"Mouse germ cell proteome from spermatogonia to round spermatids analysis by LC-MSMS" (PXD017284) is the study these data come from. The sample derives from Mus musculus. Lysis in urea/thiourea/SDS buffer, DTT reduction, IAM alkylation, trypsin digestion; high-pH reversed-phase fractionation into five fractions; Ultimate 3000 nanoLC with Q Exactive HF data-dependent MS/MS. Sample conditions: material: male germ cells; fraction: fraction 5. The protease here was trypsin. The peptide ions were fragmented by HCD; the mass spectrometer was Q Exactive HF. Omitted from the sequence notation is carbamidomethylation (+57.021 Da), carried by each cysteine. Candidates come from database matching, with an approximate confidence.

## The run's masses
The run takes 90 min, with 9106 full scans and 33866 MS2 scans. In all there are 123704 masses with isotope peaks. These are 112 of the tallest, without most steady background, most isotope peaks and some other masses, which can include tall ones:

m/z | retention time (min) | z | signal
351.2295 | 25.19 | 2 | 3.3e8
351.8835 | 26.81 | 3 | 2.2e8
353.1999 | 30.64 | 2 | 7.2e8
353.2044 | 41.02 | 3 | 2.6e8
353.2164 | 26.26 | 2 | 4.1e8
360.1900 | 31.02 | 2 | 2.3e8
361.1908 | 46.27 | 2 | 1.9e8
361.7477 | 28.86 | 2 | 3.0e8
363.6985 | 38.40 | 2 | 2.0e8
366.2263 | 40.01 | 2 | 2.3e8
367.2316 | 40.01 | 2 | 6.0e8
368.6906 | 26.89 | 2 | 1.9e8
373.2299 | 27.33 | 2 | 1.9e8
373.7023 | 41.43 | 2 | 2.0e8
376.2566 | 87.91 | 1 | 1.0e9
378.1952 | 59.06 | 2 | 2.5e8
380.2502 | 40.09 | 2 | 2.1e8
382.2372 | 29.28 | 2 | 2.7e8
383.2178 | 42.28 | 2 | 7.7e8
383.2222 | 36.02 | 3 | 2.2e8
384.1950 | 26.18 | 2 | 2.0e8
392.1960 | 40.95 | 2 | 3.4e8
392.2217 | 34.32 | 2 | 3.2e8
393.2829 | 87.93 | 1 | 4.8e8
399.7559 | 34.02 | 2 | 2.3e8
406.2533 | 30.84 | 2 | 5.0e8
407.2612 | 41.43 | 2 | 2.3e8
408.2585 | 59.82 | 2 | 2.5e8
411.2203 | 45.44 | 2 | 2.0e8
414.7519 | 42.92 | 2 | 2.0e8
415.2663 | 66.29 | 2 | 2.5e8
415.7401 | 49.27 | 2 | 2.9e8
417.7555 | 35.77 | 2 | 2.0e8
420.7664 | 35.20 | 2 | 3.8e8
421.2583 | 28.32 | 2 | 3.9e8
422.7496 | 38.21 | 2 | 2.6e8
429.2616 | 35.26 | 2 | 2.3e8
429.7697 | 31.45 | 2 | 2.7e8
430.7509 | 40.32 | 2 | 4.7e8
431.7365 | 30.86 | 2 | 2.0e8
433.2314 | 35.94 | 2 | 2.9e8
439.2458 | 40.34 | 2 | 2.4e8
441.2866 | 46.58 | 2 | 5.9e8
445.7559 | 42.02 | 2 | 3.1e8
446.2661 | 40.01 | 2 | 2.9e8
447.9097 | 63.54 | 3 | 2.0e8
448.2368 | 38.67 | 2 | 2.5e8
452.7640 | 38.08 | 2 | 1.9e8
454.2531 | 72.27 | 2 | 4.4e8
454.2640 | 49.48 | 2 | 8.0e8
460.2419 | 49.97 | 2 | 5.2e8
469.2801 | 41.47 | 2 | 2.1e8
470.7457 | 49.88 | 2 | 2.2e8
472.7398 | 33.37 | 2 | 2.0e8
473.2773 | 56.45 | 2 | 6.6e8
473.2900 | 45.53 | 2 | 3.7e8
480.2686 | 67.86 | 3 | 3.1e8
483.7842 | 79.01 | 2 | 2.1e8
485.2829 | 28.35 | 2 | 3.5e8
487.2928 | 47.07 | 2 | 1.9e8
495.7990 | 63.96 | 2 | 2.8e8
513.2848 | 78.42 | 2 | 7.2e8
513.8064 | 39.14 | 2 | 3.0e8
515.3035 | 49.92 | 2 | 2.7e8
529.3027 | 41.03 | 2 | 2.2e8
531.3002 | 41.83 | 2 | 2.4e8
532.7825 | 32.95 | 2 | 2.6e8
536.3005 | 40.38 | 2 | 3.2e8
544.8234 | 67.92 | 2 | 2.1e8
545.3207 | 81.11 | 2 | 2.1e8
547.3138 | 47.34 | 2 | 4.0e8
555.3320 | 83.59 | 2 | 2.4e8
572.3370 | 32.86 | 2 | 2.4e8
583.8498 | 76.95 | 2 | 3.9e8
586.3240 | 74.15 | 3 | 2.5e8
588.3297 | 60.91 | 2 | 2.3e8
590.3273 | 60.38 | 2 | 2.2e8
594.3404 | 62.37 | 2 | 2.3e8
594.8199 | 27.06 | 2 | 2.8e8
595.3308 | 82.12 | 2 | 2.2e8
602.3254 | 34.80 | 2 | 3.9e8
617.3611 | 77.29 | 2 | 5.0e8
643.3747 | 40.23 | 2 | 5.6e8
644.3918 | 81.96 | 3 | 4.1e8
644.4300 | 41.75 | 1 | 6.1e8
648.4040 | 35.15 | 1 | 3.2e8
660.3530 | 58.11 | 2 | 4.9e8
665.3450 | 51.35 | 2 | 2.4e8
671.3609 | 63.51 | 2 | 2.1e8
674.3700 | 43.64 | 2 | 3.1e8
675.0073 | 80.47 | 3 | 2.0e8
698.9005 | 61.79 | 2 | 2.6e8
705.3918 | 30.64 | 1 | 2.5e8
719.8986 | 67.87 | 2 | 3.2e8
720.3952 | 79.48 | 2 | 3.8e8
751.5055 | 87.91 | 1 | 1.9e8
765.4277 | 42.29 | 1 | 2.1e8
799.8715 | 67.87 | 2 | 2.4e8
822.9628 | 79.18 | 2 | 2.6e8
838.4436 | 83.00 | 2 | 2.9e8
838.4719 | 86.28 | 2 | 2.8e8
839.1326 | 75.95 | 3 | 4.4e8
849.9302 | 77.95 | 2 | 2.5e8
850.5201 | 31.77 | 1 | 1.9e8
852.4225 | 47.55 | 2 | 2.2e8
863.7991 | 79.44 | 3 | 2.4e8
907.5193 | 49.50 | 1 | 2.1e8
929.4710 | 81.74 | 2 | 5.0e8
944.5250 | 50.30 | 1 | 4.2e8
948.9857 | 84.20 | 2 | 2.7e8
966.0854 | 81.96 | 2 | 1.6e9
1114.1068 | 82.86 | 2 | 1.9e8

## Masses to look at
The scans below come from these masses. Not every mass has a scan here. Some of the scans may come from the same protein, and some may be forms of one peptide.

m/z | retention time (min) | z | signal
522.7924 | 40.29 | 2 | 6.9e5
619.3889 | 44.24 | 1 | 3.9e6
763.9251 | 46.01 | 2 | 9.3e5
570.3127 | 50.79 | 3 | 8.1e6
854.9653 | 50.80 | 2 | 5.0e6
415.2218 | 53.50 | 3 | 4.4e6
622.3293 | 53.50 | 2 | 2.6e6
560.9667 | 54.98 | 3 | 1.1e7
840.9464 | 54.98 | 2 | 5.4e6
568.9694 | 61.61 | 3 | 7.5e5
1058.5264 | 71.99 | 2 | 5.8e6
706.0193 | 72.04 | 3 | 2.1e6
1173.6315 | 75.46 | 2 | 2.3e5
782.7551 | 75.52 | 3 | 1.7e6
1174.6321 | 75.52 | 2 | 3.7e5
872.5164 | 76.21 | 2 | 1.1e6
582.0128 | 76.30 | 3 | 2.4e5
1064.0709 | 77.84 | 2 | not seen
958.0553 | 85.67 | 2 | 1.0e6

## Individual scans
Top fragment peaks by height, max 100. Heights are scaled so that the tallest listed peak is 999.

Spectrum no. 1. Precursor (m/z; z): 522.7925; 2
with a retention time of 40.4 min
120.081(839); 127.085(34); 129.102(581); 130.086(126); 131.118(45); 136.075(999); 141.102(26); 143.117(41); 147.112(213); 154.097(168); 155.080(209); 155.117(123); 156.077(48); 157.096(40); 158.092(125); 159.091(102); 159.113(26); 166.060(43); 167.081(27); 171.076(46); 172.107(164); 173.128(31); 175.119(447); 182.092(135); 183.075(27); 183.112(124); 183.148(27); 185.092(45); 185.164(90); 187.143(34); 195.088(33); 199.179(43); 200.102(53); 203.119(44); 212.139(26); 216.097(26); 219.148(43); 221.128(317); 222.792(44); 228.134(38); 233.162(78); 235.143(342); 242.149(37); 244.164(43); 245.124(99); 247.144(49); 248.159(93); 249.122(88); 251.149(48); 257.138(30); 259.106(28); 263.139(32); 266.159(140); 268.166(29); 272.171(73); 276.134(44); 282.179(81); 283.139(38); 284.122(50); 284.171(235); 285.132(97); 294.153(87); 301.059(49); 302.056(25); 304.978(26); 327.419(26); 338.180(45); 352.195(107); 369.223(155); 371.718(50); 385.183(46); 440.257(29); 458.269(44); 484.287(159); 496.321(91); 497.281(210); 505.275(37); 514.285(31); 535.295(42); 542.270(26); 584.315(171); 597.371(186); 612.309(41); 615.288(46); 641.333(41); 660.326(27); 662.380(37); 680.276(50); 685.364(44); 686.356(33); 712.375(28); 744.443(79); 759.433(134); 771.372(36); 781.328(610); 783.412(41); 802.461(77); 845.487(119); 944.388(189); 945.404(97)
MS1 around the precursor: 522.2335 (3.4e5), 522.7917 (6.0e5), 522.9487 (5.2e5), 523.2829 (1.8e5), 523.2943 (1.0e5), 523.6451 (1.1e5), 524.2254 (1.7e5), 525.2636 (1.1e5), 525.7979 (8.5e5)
Ion assignments:
147.112	y1
284.171	y2
484.287	y4
597.371	y5
744.443	y6
845.487	y7
200.102	b2
129.102	y1-H2O
130.086	y1-NH3
266.159	y2-H2O
182.092	b2-H2O
183.075	b2-NH3
283.139	b3-H2O
284.122	b3-NH3
172.107	a2
514.285	parent-NH3(2+)
338.180	internal-SLH
120.081	immonium F
Shortlist:
- QATFLSLHK: very strong, 99%
Likely also present: TFVGHVAAVTSGAPPR [z=3] - y1 175.119, b2 249.122, y2 272.171, y3 369.223, y5 497.281, b5 542.270, y6 584.315, y7 685.364, b7 712.375, b8 783.412

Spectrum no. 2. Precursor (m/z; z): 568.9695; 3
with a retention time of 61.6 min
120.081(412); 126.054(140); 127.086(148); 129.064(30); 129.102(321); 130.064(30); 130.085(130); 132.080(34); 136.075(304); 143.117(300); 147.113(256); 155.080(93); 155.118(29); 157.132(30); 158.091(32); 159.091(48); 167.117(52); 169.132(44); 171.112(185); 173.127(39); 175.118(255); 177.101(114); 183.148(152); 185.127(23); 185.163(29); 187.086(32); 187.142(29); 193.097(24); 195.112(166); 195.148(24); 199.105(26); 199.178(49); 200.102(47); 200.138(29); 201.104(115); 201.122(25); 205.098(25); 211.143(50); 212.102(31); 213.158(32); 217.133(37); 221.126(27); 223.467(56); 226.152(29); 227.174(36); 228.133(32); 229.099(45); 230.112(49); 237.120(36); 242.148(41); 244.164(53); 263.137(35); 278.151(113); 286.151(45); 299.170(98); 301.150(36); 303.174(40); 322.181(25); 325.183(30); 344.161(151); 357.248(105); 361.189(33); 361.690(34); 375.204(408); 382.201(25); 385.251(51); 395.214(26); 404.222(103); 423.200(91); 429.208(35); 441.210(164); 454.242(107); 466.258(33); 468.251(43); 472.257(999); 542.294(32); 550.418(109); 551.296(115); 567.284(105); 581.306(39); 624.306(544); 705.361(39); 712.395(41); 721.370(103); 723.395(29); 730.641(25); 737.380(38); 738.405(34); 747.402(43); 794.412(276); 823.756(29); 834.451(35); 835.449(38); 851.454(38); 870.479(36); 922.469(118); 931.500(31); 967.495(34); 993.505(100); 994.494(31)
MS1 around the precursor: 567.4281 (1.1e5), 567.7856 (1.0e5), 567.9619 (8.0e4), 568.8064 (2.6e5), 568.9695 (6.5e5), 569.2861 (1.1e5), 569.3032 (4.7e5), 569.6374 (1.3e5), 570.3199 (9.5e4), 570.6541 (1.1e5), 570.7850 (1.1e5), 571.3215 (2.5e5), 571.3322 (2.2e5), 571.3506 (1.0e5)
Ion assignments:
175.118	y1
303.174	y3
404.222	y4
567.284	y5
624.306	y6
794.412	y8
922.469	y9
993.505	y10
171.112	b2
299.170	b3
712.395	b7
158.091	y1-NH3
286.151	y3-NH3
581.306	b6-H2O
143.117	a2
212.102	internal-TGA-H2O
228.133	internal-GLG
230.112	internal-TGA
301.150	internal-QAT
429.208	internal-QATQ
136.075	immonium Y
Shortlist:
- GLQATQLAQGLGYTGAR: very strong, 99%

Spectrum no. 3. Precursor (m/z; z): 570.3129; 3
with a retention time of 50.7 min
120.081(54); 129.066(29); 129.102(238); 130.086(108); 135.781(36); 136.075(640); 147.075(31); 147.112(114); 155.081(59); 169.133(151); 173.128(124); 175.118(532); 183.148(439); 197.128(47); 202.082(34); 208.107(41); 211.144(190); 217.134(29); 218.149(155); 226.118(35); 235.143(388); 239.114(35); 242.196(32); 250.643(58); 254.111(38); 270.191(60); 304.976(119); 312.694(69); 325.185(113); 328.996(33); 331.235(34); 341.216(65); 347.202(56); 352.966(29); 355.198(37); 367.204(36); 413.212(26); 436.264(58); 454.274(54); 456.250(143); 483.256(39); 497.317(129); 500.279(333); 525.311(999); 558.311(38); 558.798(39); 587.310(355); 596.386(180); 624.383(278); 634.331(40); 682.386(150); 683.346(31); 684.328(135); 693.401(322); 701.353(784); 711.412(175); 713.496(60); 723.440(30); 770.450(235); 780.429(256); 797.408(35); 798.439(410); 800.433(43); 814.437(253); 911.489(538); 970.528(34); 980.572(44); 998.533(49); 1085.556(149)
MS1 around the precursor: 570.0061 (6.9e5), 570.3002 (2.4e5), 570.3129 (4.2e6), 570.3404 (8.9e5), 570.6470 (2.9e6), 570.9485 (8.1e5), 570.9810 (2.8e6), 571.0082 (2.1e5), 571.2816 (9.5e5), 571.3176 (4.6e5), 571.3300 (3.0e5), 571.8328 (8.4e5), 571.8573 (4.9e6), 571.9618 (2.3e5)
Ion assignments:
175.118	y1
500.279	y4
250.643	y4(2+)
587.310	y5
701.353	y6
814.437	y7
911.489	y8
456.250	y8(2+)
1085.556	y10
270.191	b2
454.274	b4
525.311	b5
624.383	b6
312.694	b6(2+)
711.412	b7
798.439	b8
483.256	y4-NH3
683.346	y6-H2O
684.328	y6-NH3
797.408	y7-NH3
436.264	b4-H2O
693.401	b7-H2O
347.202	b7-H2O(2+)
780.429	b8-H2O
242.196	a2
497.317	a5
596.386	a6
770.450	a8
183.148	internal-IP-CO
202.082	internal-NS
211.144	internal-IP
325.185	internal-PLN
355.198	internal-PSAV
Shortlist:
- RIPSAVSSPLNSPLDR: very strong, 99%

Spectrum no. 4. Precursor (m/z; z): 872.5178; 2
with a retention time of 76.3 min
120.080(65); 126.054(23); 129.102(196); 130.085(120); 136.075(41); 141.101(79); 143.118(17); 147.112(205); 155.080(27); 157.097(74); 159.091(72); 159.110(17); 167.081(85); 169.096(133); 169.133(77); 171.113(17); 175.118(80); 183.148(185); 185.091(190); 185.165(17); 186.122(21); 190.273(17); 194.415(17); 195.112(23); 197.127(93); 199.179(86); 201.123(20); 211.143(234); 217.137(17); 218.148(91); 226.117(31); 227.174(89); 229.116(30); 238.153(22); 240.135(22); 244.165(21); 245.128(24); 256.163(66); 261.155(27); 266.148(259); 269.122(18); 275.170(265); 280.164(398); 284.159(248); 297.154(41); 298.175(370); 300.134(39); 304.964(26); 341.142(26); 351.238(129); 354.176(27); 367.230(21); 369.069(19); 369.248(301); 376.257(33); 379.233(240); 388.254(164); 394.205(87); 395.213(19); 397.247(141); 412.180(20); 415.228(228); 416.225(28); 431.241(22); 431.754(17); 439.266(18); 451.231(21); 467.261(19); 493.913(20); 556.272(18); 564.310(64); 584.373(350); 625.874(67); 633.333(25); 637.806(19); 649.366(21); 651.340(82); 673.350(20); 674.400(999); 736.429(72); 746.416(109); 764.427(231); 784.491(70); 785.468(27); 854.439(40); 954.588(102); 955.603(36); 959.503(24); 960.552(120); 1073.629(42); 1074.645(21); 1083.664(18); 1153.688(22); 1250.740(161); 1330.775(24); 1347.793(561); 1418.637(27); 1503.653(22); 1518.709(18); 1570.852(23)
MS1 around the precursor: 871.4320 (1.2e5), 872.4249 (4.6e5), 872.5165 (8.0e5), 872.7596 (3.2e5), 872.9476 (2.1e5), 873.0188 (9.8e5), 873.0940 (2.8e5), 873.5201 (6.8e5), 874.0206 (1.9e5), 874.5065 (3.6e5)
Ion assignments:
147.112	y1
218.148	y2
275.170	y3
388.254	y4
584.373	y6
784.491	y8
954.588	y10
1153.688	y12
1250.740	y13
625.874	y13(2+)
1347.793	y14
674.400	y14(2+)
211.143	b2
298.175	b3
397.247	b4
960.552	b10
129.102	y1-H2O
130.085	y1-NH3
201.123	y2-NH3
1330.775	y14-NH3
280.164	b3-H2O
379.233	b4-H2O
183.148	a2
369.248	a4
141.101	internal-PA-CO
143.118	internal-GL-CO
157.097	internal-PS-CO
167.081	internal-PS-H2O
169.096	internal-PA
169.133	internal-VP-CO
171.113	internal-GL
185.091	internal-PS
195.112	internal-PP
197.127	internal-VP
266.148	internal-PPA
284.159	internal-PSV
297.154	internal-PAQ
354.176	internal-PAQG
367.230	internal-PVIG
394.205	internal-PPAQ
451.231	internal-PPAQG
467.261	internal-PAQGL
564.310	internal-PPAQGL
Shortlist:
- LPSVPPAQGLSIPVIGAK: very strong, 99%

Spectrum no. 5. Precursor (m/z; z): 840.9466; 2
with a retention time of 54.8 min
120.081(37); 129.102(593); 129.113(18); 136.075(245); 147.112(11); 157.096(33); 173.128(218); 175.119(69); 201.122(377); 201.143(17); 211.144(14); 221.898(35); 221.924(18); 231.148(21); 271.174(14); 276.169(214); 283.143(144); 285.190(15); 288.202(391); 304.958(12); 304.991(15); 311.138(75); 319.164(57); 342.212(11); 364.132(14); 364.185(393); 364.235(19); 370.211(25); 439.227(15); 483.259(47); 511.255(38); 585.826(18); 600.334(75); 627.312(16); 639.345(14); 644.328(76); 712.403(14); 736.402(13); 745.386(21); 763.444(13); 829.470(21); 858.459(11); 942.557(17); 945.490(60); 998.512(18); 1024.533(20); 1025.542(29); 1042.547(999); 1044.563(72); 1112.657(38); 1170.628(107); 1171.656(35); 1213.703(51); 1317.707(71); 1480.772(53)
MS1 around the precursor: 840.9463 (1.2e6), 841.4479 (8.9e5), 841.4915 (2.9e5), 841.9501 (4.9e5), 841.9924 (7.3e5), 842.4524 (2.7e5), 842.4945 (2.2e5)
Ion assignments:
175.119	y1
288.202	y2
644.328	y6
745.386	y7
858.459	y8
945.490	y9
1042.547	y10
1170.628	y11
585.826	y11(2+)
1317.707	y12
1480.772	y13
201.122	b2
364.185	b3
511.255	b4
639.345	b5
736.402	b6
271.174	y2-NH3
627.312	y6-NH3
1024.533	y10-H2O
173.128	a2
483.259	a4
276.169	internal-FK
283.143	internal-YF-CO
311.138	internal-YF
120.081	immonium F
129.113	immonium R
136.075	immonium Y
Shortlist:
- TVYFKPSLTPSGDLR: very strong, 99%
Likely also present: GVVGGVTGIITKPVEGAK [z=2] - y1 147.112, b2 157.096, y6 600.334, y8 829.470, y9 942.557, y11 1112.657, y12 1213.703

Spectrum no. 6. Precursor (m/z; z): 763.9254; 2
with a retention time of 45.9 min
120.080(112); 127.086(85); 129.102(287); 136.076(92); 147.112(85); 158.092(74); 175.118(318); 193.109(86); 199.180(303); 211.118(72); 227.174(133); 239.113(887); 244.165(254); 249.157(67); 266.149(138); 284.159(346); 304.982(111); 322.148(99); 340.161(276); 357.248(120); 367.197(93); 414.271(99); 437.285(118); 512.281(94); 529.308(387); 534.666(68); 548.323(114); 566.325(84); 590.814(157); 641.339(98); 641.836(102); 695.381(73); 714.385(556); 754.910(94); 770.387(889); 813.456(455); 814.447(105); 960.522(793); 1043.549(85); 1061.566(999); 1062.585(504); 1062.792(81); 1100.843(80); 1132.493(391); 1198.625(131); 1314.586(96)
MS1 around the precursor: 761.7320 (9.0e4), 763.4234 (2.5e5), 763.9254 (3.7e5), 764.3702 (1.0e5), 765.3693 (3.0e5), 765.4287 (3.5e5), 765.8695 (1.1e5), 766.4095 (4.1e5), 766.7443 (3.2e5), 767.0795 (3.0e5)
Ion assignments:
175.118	y1
529.308	y5
714.385	y7
813.456	y8
960.522	y9
1061.566	y10
1198.625	y11
227.174	b2
566.325	b5
158.092	y1-NH3
512.281	y5-NH3
1043.549	y10-H2O
590.814	y11-H2O(2+)
641.339	y12-H2O(2+)
548.323	b5-H2O
695.381	b6-H2O
199.180	a2
754.910	parent-NH3(2+)
211.118	internal-TH-CO
239.113	internal-TH
322.148	internal-THT-H2O
340.161	internal-THT
120.080	immonium F
641.836	y12-H2O(2+) M+1
Shortlist:
- LLTHTFVGQPGLSR at M+1: very strong, 99%

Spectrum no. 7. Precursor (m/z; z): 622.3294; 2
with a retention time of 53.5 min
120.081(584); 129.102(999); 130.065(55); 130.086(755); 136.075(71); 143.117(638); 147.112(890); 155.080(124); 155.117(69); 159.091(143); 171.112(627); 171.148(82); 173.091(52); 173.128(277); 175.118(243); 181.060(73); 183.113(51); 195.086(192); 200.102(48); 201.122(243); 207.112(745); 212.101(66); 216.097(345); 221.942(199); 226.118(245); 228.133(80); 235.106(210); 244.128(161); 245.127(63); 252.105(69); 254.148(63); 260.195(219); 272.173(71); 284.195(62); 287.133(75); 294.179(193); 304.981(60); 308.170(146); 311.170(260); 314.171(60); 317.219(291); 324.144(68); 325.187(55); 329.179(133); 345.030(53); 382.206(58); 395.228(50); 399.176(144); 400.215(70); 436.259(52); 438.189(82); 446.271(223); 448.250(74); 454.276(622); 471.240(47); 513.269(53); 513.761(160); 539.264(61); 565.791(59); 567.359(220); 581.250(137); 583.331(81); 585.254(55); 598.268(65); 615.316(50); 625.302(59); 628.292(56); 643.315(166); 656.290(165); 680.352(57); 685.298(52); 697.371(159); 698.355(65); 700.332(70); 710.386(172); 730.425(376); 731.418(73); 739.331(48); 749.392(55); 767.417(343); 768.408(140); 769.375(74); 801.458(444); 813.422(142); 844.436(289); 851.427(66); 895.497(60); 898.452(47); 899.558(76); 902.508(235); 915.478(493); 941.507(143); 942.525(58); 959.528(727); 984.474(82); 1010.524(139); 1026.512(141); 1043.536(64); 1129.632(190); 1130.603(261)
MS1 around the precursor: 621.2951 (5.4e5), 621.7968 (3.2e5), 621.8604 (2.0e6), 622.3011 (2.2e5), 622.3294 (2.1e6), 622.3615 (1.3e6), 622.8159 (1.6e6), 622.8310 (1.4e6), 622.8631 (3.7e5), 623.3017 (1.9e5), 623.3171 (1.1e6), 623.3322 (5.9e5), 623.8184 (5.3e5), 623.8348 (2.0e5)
Ion assignments:
147.112	y1
260.195	y2
446.271	y3
583.331	y4
697.371	y5
844.436	y6
915.478	y7
1043.536	y8
565.791	y9(2+)
201.122	b2
329.179	b3
400.215	b4
984.474	b8
129.102	y1-H2O
130.086	y1-NH3
680.352	y5-NH3
898.452	y7-NH3
1026.512	y8-NH3
513.761	y8-NH3(2+)
183.113	b2-H2O
311.170	b3-H2O
382.206	b4-H2O
643.315	b6-H2O
173.128	a2
287.133	internal-SQA
399.176	internal-FNH
438.189	internal-NHW
585.254	internal-FNHW
120.081	immonium F
159.091	immonium W
Shortlist:
- LSQAFNHWLK: very strong, 99%
Likely also present: LGLGTAYIHGIK [z=2] - b2 171.112, b3 284.195, y3 317.219, y4 454.276, y5 567.359, y6 730.425, y7 801.458, y8 902.508, y9 959.528, y11 1129.632

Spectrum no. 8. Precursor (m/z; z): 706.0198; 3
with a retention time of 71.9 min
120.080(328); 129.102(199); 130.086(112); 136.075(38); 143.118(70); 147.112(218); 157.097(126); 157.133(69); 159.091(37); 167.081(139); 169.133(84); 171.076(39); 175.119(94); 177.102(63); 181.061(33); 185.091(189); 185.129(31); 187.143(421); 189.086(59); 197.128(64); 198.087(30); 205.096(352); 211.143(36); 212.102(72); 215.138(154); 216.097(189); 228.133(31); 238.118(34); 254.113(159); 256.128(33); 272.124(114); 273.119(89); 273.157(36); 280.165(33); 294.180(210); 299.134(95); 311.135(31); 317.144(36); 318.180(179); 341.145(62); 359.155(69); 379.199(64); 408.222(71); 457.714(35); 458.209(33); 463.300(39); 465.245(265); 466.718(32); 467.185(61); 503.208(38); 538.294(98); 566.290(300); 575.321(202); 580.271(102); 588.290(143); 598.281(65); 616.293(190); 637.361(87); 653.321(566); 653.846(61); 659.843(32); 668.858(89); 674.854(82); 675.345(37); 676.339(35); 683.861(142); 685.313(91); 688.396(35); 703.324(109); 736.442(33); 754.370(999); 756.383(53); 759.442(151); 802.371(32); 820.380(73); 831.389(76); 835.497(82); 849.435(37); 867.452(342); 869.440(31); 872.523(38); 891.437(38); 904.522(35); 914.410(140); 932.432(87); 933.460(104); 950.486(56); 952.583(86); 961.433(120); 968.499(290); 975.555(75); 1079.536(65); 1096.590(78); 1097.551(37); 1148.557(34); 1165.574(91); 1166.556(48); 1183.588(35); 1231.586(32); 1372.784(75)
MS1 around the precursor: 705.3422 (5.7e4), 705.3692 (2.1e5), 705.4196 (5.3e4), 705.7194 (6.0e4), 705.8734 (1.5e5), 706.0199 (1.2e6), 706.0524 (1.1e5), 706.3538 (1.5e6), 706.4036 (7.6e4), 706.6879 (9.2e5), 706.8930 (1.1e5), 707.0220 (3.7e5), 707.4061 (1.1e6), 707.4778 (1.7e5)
Ion assignments:
147.112	y1
294.180	y2
408.222	y3
465.245	y4
566.290	y5
653.321	y6
754.370	y7
867.452	y8
968.499	y9
1183.588	y11
205.096	b2
318.180	b3
820.380	b9
933.460	b10
1148.557	b12
129.102	y1-H2O
130.086	y1-NH3
849.435	y8-H2O
950.486	y9-H2O
1079.536	y10-NH3
1165.574	y11-H2O
1166.556	y11-NH3
802.371	b9-H2O
1231.586	b13-H2O
177.102	a2
157.097	internal-PS-CO
167.081	internal-PS-H2O
171.076	internal-TS-H2O
185.091	internal-PS
187.143	internal-TL-CO
189.086	internal-TS
197.128	internal-TL-H2O
198.087	internal-SQ-H2O
211.143	internal-IP
215.138	internal-TL
216.097	internal-SQ
254.113	internal-PSS-H2O
272.124	internal-PSS
273.119	internal-TGN
299.134	internal-SQT-H2O
317.144	internal-SQT
359.155	internal-PSSS
503.208	internal-PSSSSG
120.080	immonium F
Shortlist:
- FGIPSSSSGLSQTLTSTGNFK: very strong, 99%

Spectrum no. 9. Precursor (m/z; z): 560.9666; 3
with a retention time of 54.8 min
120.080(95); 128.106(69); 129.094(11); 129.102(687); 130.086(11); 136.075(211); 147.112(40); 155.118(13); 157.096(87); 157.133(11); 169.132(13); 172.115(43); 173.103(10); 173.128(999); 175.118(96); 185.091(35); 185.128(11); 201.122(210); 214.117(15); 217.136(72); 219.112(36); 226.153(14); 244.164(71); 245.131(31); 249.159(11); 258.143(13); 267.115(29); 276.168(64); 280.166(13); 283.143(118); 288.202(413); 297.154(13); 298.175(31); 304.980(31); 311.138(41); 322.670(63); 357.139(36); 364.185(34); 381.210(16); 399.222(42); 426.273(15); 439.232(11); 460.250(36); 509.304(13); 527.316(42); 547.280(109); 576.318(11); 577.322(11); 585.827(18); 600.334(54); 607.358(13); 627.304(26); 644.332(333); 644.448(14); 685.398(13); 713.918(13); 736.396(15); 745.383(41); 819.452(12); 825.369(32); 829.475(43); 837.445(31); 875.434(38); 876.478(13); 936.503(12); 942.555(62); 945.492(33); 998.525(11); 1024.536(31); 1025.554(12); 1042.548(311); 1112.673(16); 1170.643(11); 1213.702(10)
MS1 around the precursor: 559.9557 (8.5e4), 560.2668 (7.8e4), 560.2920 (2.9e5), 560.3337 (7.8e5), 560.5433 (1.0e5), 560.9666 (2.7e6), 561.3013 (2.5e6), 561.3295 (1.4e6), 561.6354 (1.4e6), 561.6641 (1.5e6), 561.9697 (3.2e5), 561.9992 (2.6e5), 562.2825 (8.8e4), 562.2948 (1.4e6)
The same neutral mass as scan 5, at another charge and at about the same time. The peaks in common include scan 5's y1, y2, y6, y7, y9, y10, y11 and y11(2+).
Ion assignments:
175.118	y1
288.202	y2
460.250	y4
547.280	y5
644.332	y6
322.670	y6(2+)
745.383	y7
945.492	y9
1042.548	y10
1170.643	y11
585.827	y11(2+)
201.122	b2
364.185	b3
736.396	b6
627.304	y6-NH3
1024.536	y10-H2O
173.128	a2
185.091	internal-PS
226.153	internal-KP
276.168	internal-FK
280.166	internal-PSL-H2O
283.143	internal-YF-CO
298.175	internal-PSL
311.138	internal-YF
357.139	internal-PSGD
399.222	internal-PSLT
439.232	internal-YFK
120.080	immonium F
136.075	immonium Y
Shortlist:
- TVYFKPSLTPSGDLR: very strong, 99%
Likely also present: GVVGGVTGIITKPVEGAK [z=3] - y1 147.112, b2 157.096, y6 600.334, y8 829.475, y9 942.555, y12 1213.702

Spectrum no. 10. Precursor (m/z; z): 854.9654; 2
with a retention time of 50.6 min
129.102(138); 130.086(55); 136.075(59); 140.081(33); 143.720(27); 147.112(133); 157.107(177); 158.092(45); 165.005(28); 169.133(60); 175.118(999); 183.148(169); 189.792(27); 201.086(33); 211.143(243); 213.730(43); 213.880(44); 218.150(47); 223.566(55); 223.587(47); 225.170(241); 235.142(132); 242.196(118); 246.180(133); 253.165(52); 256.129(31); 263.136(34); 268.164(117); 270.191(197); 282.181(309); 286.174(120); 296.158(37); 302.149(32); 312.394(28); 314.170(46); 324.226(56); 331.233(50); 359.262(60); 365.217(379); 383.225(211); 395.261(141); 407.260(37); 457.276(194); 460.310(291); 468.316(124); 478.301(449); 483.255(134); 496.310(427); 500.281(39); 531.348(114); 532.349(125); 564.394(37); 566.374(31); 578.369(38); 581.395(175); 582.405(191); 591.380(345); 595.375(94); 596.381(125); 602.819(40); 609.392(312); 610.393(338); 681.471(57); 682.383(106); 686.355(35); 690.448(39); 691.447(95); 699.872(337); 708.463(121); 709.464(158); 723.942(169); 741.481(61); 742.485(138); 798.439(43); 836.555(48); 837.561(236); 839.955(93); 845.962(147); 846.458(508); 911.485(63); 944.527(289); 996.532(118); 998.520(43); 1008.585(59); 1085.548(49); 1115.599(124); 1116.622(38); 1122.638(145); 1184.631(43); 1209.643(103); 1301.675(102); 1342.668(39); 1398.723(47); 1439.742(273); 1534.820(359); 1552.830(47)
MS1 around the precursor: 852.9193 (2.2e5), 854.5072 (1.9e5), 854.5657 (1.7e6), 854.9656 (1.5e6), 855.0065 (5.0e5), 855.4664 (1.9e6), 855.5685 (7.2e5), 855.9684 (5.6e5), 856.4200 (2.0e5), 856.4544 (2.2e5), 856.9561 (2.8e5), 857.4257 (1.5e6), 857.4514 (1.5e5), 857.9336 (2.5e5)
The same neutral mass as scan 3, in a different charge state and at about the same time. The peaks in common include scan 3's b2, b8, y1, y4, y8 and y10.
Ion assignments:
175.118	y1
500.281	y4
911.485	y8
998.520	y9
1085.548	y10
1184.631	y11
1439.742	y14
1552.830	y15
270.191	b2
798.439	b8
1008.585	b10
1122.638	b11
1209.643	b12
1534.820	b15
157.107	y1-H2O
158.092	y1-NH3
483.255	y4-NH3
253.165	b2-NH3
242.196	a2
845.962	parent-H2O(2+)
846.458	parent-NH3(2+)
256.129	internal-PSA
Shortlist:
- RIPSAVSSPLNSPLDR: very strong, 99%

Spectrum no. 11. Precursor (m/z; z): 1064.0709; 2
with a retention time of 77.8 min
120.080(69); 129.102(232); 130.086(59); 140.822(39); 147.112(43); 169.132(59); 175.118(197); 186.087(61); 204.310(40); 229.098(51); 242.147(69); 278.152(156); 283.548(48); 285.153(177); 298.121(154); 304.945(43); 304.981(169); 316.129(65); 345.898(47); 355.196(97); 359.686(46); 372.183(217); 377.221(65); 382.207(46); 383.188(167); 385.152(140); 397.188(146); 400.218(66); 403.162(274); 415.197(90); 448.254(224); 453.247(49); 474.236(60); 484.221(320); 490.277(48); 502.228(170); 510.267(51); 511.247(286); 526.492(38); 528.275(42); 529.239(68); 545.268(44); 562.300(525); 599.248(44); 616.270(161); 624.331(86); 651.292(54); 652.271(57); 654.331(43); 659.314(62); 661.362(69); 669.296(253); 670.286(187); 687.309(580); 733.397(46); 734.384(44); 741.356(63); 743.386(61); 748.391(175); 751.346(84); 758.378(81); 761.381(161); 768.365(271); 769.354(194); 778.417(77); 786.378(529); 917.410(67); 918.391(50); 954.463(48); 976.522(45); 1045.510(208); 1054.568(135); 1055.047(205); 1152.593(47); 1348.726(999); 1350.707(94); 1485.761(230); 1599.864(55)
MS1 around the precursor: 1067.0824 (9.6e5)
Ion assignments:
175.118	y1
490.277	y4
954.463	y8
1152.593	y10
1348.726	y12
1485.761	y13
743.386	y13(2+)
186.087	b2
400.218	b4
528.275	b5
778.417	b7
976.522	b18(2+)
734.384	y13-H2O(2+)
382.207	b4-H2O
383.188	b4-NH3
510.267	b5-H2O
511.247	b5-NH3
624.331	b6-NH3
761.381	b7-NH3
1054.568	parent-H2O(2+)
1055.047	parent-NH3(2+)
120.080	immonium F
Shortlist:
- QGTLQIHPVVVTSFEIAMR at M+1: very strong, 99%

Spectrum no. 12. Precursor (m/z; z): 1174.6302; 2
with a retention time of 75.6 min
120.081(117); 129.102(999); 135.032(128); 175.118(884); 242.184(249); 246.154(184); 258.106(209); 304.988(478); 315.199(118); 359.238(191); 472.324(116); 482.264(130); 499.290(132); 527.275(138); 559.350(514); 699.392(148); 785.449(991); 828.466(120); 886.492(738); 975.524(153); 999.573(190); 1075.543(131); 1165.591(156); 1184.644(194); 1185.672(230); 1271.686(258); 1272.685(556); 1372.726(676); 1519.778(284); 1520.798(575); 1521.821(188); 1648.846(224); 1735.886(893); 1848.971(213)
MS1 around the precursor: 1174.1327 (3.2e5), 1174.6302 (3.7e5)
Ion assignments:
175.118	y1
246.154	y2
359.238	y3
472.324	y4
559.350	y5
785.449	y7
886.492	y8
999.573	y9
1184.644	y11
1271.686	y12
1372.726	y13
1519.778	y14
1648.846	y15
1735.886	y16
1848.971	y17
242.184	b2
499.290	b4
699.392	b6
975.524	b8
482.264	b4-NH3
1165.591	parent-NH3(2+)
258.106	internal-EQ
120.081	immonium F
1272.685	y12 M+1
Shortlist:
- LKEQLSQ(deam)FTSGQITPESLLAR at M+1: weak, 55%
- LKEQLSQFTSGQITPESLLAR at M+2: very weak, 35%

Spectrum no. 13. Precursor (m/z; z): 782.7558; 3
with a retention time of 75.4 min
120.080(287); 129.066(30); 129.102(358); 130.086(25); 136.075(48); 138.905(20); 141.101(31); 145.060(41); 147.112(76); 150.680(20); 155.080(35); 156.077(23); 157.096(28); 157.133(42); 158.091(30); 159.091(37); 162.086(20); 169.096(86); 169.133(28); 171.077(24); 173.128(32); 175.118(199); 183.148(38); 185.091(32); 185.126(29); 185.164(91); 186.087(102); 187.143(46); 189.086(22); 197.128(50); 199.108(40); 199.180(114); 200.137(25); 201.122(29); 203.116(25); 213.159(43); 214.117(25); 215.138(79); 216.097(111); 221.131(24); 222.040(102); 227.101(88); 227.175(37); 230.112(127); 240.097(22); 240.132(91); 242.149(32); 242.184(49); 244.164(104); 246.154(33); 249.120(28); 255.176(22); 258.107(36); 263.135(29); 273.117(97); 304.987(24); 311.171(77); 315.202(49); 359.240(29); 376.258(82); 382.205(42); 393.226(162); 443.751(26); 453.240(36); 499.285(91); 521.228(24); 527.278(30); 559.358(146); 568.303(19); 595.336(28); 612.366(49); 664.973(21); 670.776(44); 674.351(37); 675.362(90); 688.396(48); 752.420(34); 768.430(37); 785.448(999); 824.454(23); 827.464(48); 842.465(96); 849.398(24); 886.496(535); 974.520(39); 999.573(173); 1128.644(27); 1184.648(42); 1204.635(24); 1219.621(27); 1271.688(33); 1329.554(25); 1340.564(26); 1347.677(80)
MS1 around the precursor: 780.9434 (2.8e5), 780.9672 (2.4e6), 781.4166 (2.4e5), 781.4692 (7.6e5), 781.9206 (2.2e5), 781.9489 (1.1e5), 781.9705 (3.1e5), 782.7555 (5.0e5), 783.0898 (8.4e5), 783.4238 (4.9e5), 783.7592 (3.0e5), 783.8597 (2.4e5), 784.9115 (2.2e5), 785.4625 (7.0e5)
Ion assignments:
175.118	y1
246.154	y2
359.240	y3
559.358	y5
688.396	y6
785.448	y7
393.226	y7(2+)
886.496	y8
443.751	y8(2+)
999.573	y9
1184.648	y11
1271.688	y12
242.184	b2
499.285	b4
612.366	b5
827.464	b7
974.520	b8
1219.621	b11
1347.677	b12
674.351	b12(2+)
158.091	y1-NH3
768.430	y7-NH3
595.336	b5-NH3
145.060	internal-SG
157.133	internal-LA-CO
171.077	internal-TS-H2O
173.128	internal-LS-CO
185.126	internal-LA
186.087	internal-GQ
187.143	internal-IT-CO
189.086	internal-TS
197.128	internal-IT-H2O
199.108	internal-TP
199.180	internal-LL-CO
201.122	internal-LS
215.138	internal-IT
216.097	internal-SQ
227.101	internal-PE
227.175	internal-LL
230.112	internal-EQ-CO
240.097	internal-EQ-H2O
242.149	internal-QL
249.120	internal-FT
258.107	internal-EQ
273.117	internal-SGQ
120.080	immonium F
Shortlist:
- LKEQLSQFTSGQITPESLLAR: very strong, 99%

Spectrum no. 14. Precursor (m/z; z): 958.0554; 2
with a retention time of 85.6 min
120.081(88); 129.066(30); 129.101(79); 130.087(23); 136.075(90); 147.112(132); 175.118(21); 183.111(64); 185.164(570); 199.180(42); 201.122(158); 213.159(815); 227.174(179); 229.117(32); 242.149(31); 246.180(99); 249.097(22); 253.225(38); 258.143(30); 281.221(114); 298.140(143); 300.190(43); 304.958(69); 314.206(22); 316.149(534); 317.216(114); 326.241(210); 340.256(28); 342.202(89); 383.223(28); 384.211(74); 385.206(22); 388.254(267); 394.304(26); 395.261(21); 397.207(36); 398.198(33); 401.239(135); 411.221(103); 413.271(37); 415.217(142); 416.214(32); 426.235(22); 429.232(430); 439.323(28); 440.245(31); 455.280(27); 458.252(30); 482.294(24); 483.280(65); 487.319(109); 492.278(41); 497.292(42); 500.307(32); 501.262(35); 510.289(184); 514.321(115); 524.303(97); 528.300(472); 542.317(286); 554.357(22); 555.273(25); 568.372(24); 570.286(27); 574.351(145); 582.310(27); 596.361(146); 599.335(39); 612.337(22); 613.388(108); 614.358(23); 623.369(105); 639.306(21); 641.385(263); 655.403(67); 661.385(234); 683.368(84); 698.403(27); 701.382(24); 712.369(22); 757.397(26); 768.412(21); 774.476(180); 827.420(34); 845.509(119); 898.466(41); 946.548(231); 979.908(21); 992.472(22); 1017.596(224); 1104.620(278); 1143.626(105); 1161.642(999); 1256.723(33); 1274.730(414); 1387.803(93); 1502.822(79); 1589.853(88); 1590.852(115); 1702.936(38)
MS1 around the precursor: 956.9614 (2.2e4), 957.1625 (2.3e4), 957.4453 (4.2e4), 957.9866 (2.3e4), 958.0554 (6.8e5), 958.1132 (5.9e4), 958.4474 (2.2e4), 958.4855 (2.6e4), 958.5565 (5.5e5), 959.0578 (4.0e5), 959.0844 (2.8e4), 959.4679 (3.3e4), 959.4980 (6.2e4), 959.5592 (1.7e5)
Ion assignments:
147.112	y1
246.180	y2
317.216	y3
388.254	y4
487.319	y5
574.351	y6
661.385	y7
774.476	y8
845.509	y9
946.548	y10
1017.596	y11
1104.620	y12
1161.642	y13
1274.730	y14
1387.803	y15
1502.822	y16
1589.853	y17
1702.936	y18
213.159	b2
326.241	b3
413.271	b4
528.300	b5
641.385	b6
129.101	y1-H2O
130.087	y1-NH3
300.190	y3-NH3
1143.626	y13-H2O
1256.723	y14-H2O
395.261	b4-H2O
510.289	b5-H2O
623.369	b6-H2O
185.164	a2
500.307	a5
613.388	a6
183.111	internal-LS-H2O
199.180	internal-LL-CO
201.122	internal-LS
227.174	internal-LL
229.117	internal-DL
242.149	internal-VAA
258.143	internal-LGS
298.140	internal-LSD-H2O
316.149	internal-LSD
342.202	internal-DLL
415.217	internal-VLSD
429.232	internal-LSDL
1590.852	y17 M+1
Shortlist:
- LVLSDLLGSATALSSVAAVK: very strong, 99%

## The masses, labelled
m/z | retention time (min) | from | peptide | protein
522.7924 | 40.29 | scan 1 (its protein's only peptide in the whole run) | QATFLSLHK | Cradd (rests on one peptide)
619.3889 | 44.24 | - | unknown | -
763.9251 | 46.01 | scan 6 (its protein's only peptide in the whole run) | LLTHTFVGQPGLSR at M+1 | Map4k5 (rests on one peptide)
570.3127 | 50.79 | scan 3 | RIPSAVSSPLNSPLDR | Nup153
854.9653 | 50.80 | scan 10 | RIPSAVSSPLNSPLDR | Nup153
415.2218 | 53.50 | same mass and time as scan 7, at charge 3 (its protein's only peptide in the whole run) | LSQAFNHWLK | Ggps1 (rests on one peptide)
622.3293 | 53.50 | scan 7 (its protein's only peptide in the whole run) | LSQAFNHWLK | Ggps1 (rests on one peptide)
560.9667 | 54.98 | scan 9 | TVYFKPSLTPSGDLR | Nup153
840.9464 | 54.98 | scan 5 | TVYFKPSLTPSGDLR | Nup153
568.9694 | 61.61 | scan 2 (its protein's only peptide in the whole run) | GLQATQLAQGLGYTGAR | Tstd1 (rests on one peptide)
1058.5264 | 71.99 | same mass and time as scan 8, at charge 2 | FGIPSSSSGLSQTLTSTGNFK | Nup153
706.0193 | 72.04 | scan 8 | FGIPSSSSGLSQTLTSTGNFK | Nup153
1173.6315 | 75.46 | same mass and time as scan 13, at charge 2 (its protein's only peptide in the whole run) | LKEQLSQFTSGQITPESLLAR | Kif15 (rests on one peptide)
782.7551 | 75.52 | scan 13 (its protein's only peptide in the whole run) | LKEQLSQFTSGQITPESLLAR | Kif15 (rests on one peptide)
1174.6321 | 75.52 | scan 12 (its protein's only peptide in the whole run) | LKEQLSQ(deam)FTSGQITPESLLAR at M+1 (uncertain) | Kif15 (rests on one peptide)
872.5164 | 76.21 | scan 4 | LPSVPPAQGLSIPVIGAK | Papolg
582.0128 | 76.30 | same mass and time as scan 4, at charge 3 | LPSVPPAQGLSIPVIGAK | Papolg
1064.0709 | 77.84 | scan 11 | QGTLQIHPVVVTSFEIAMR at M+1 | Hells
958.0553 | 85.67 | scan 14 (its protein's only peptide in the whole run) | LVLSDLLGSATALSSVAAVK | Utp14b (rests on one peptide)

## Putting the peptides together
- Scans 3, 5, 8, 9 and 10: 3 peptides of Nuclear pore complex protein Nup153 (Nup153, E9Q3G8). These scans cover residues 328-343, 381-395 and 894-914 of its 1462 residues.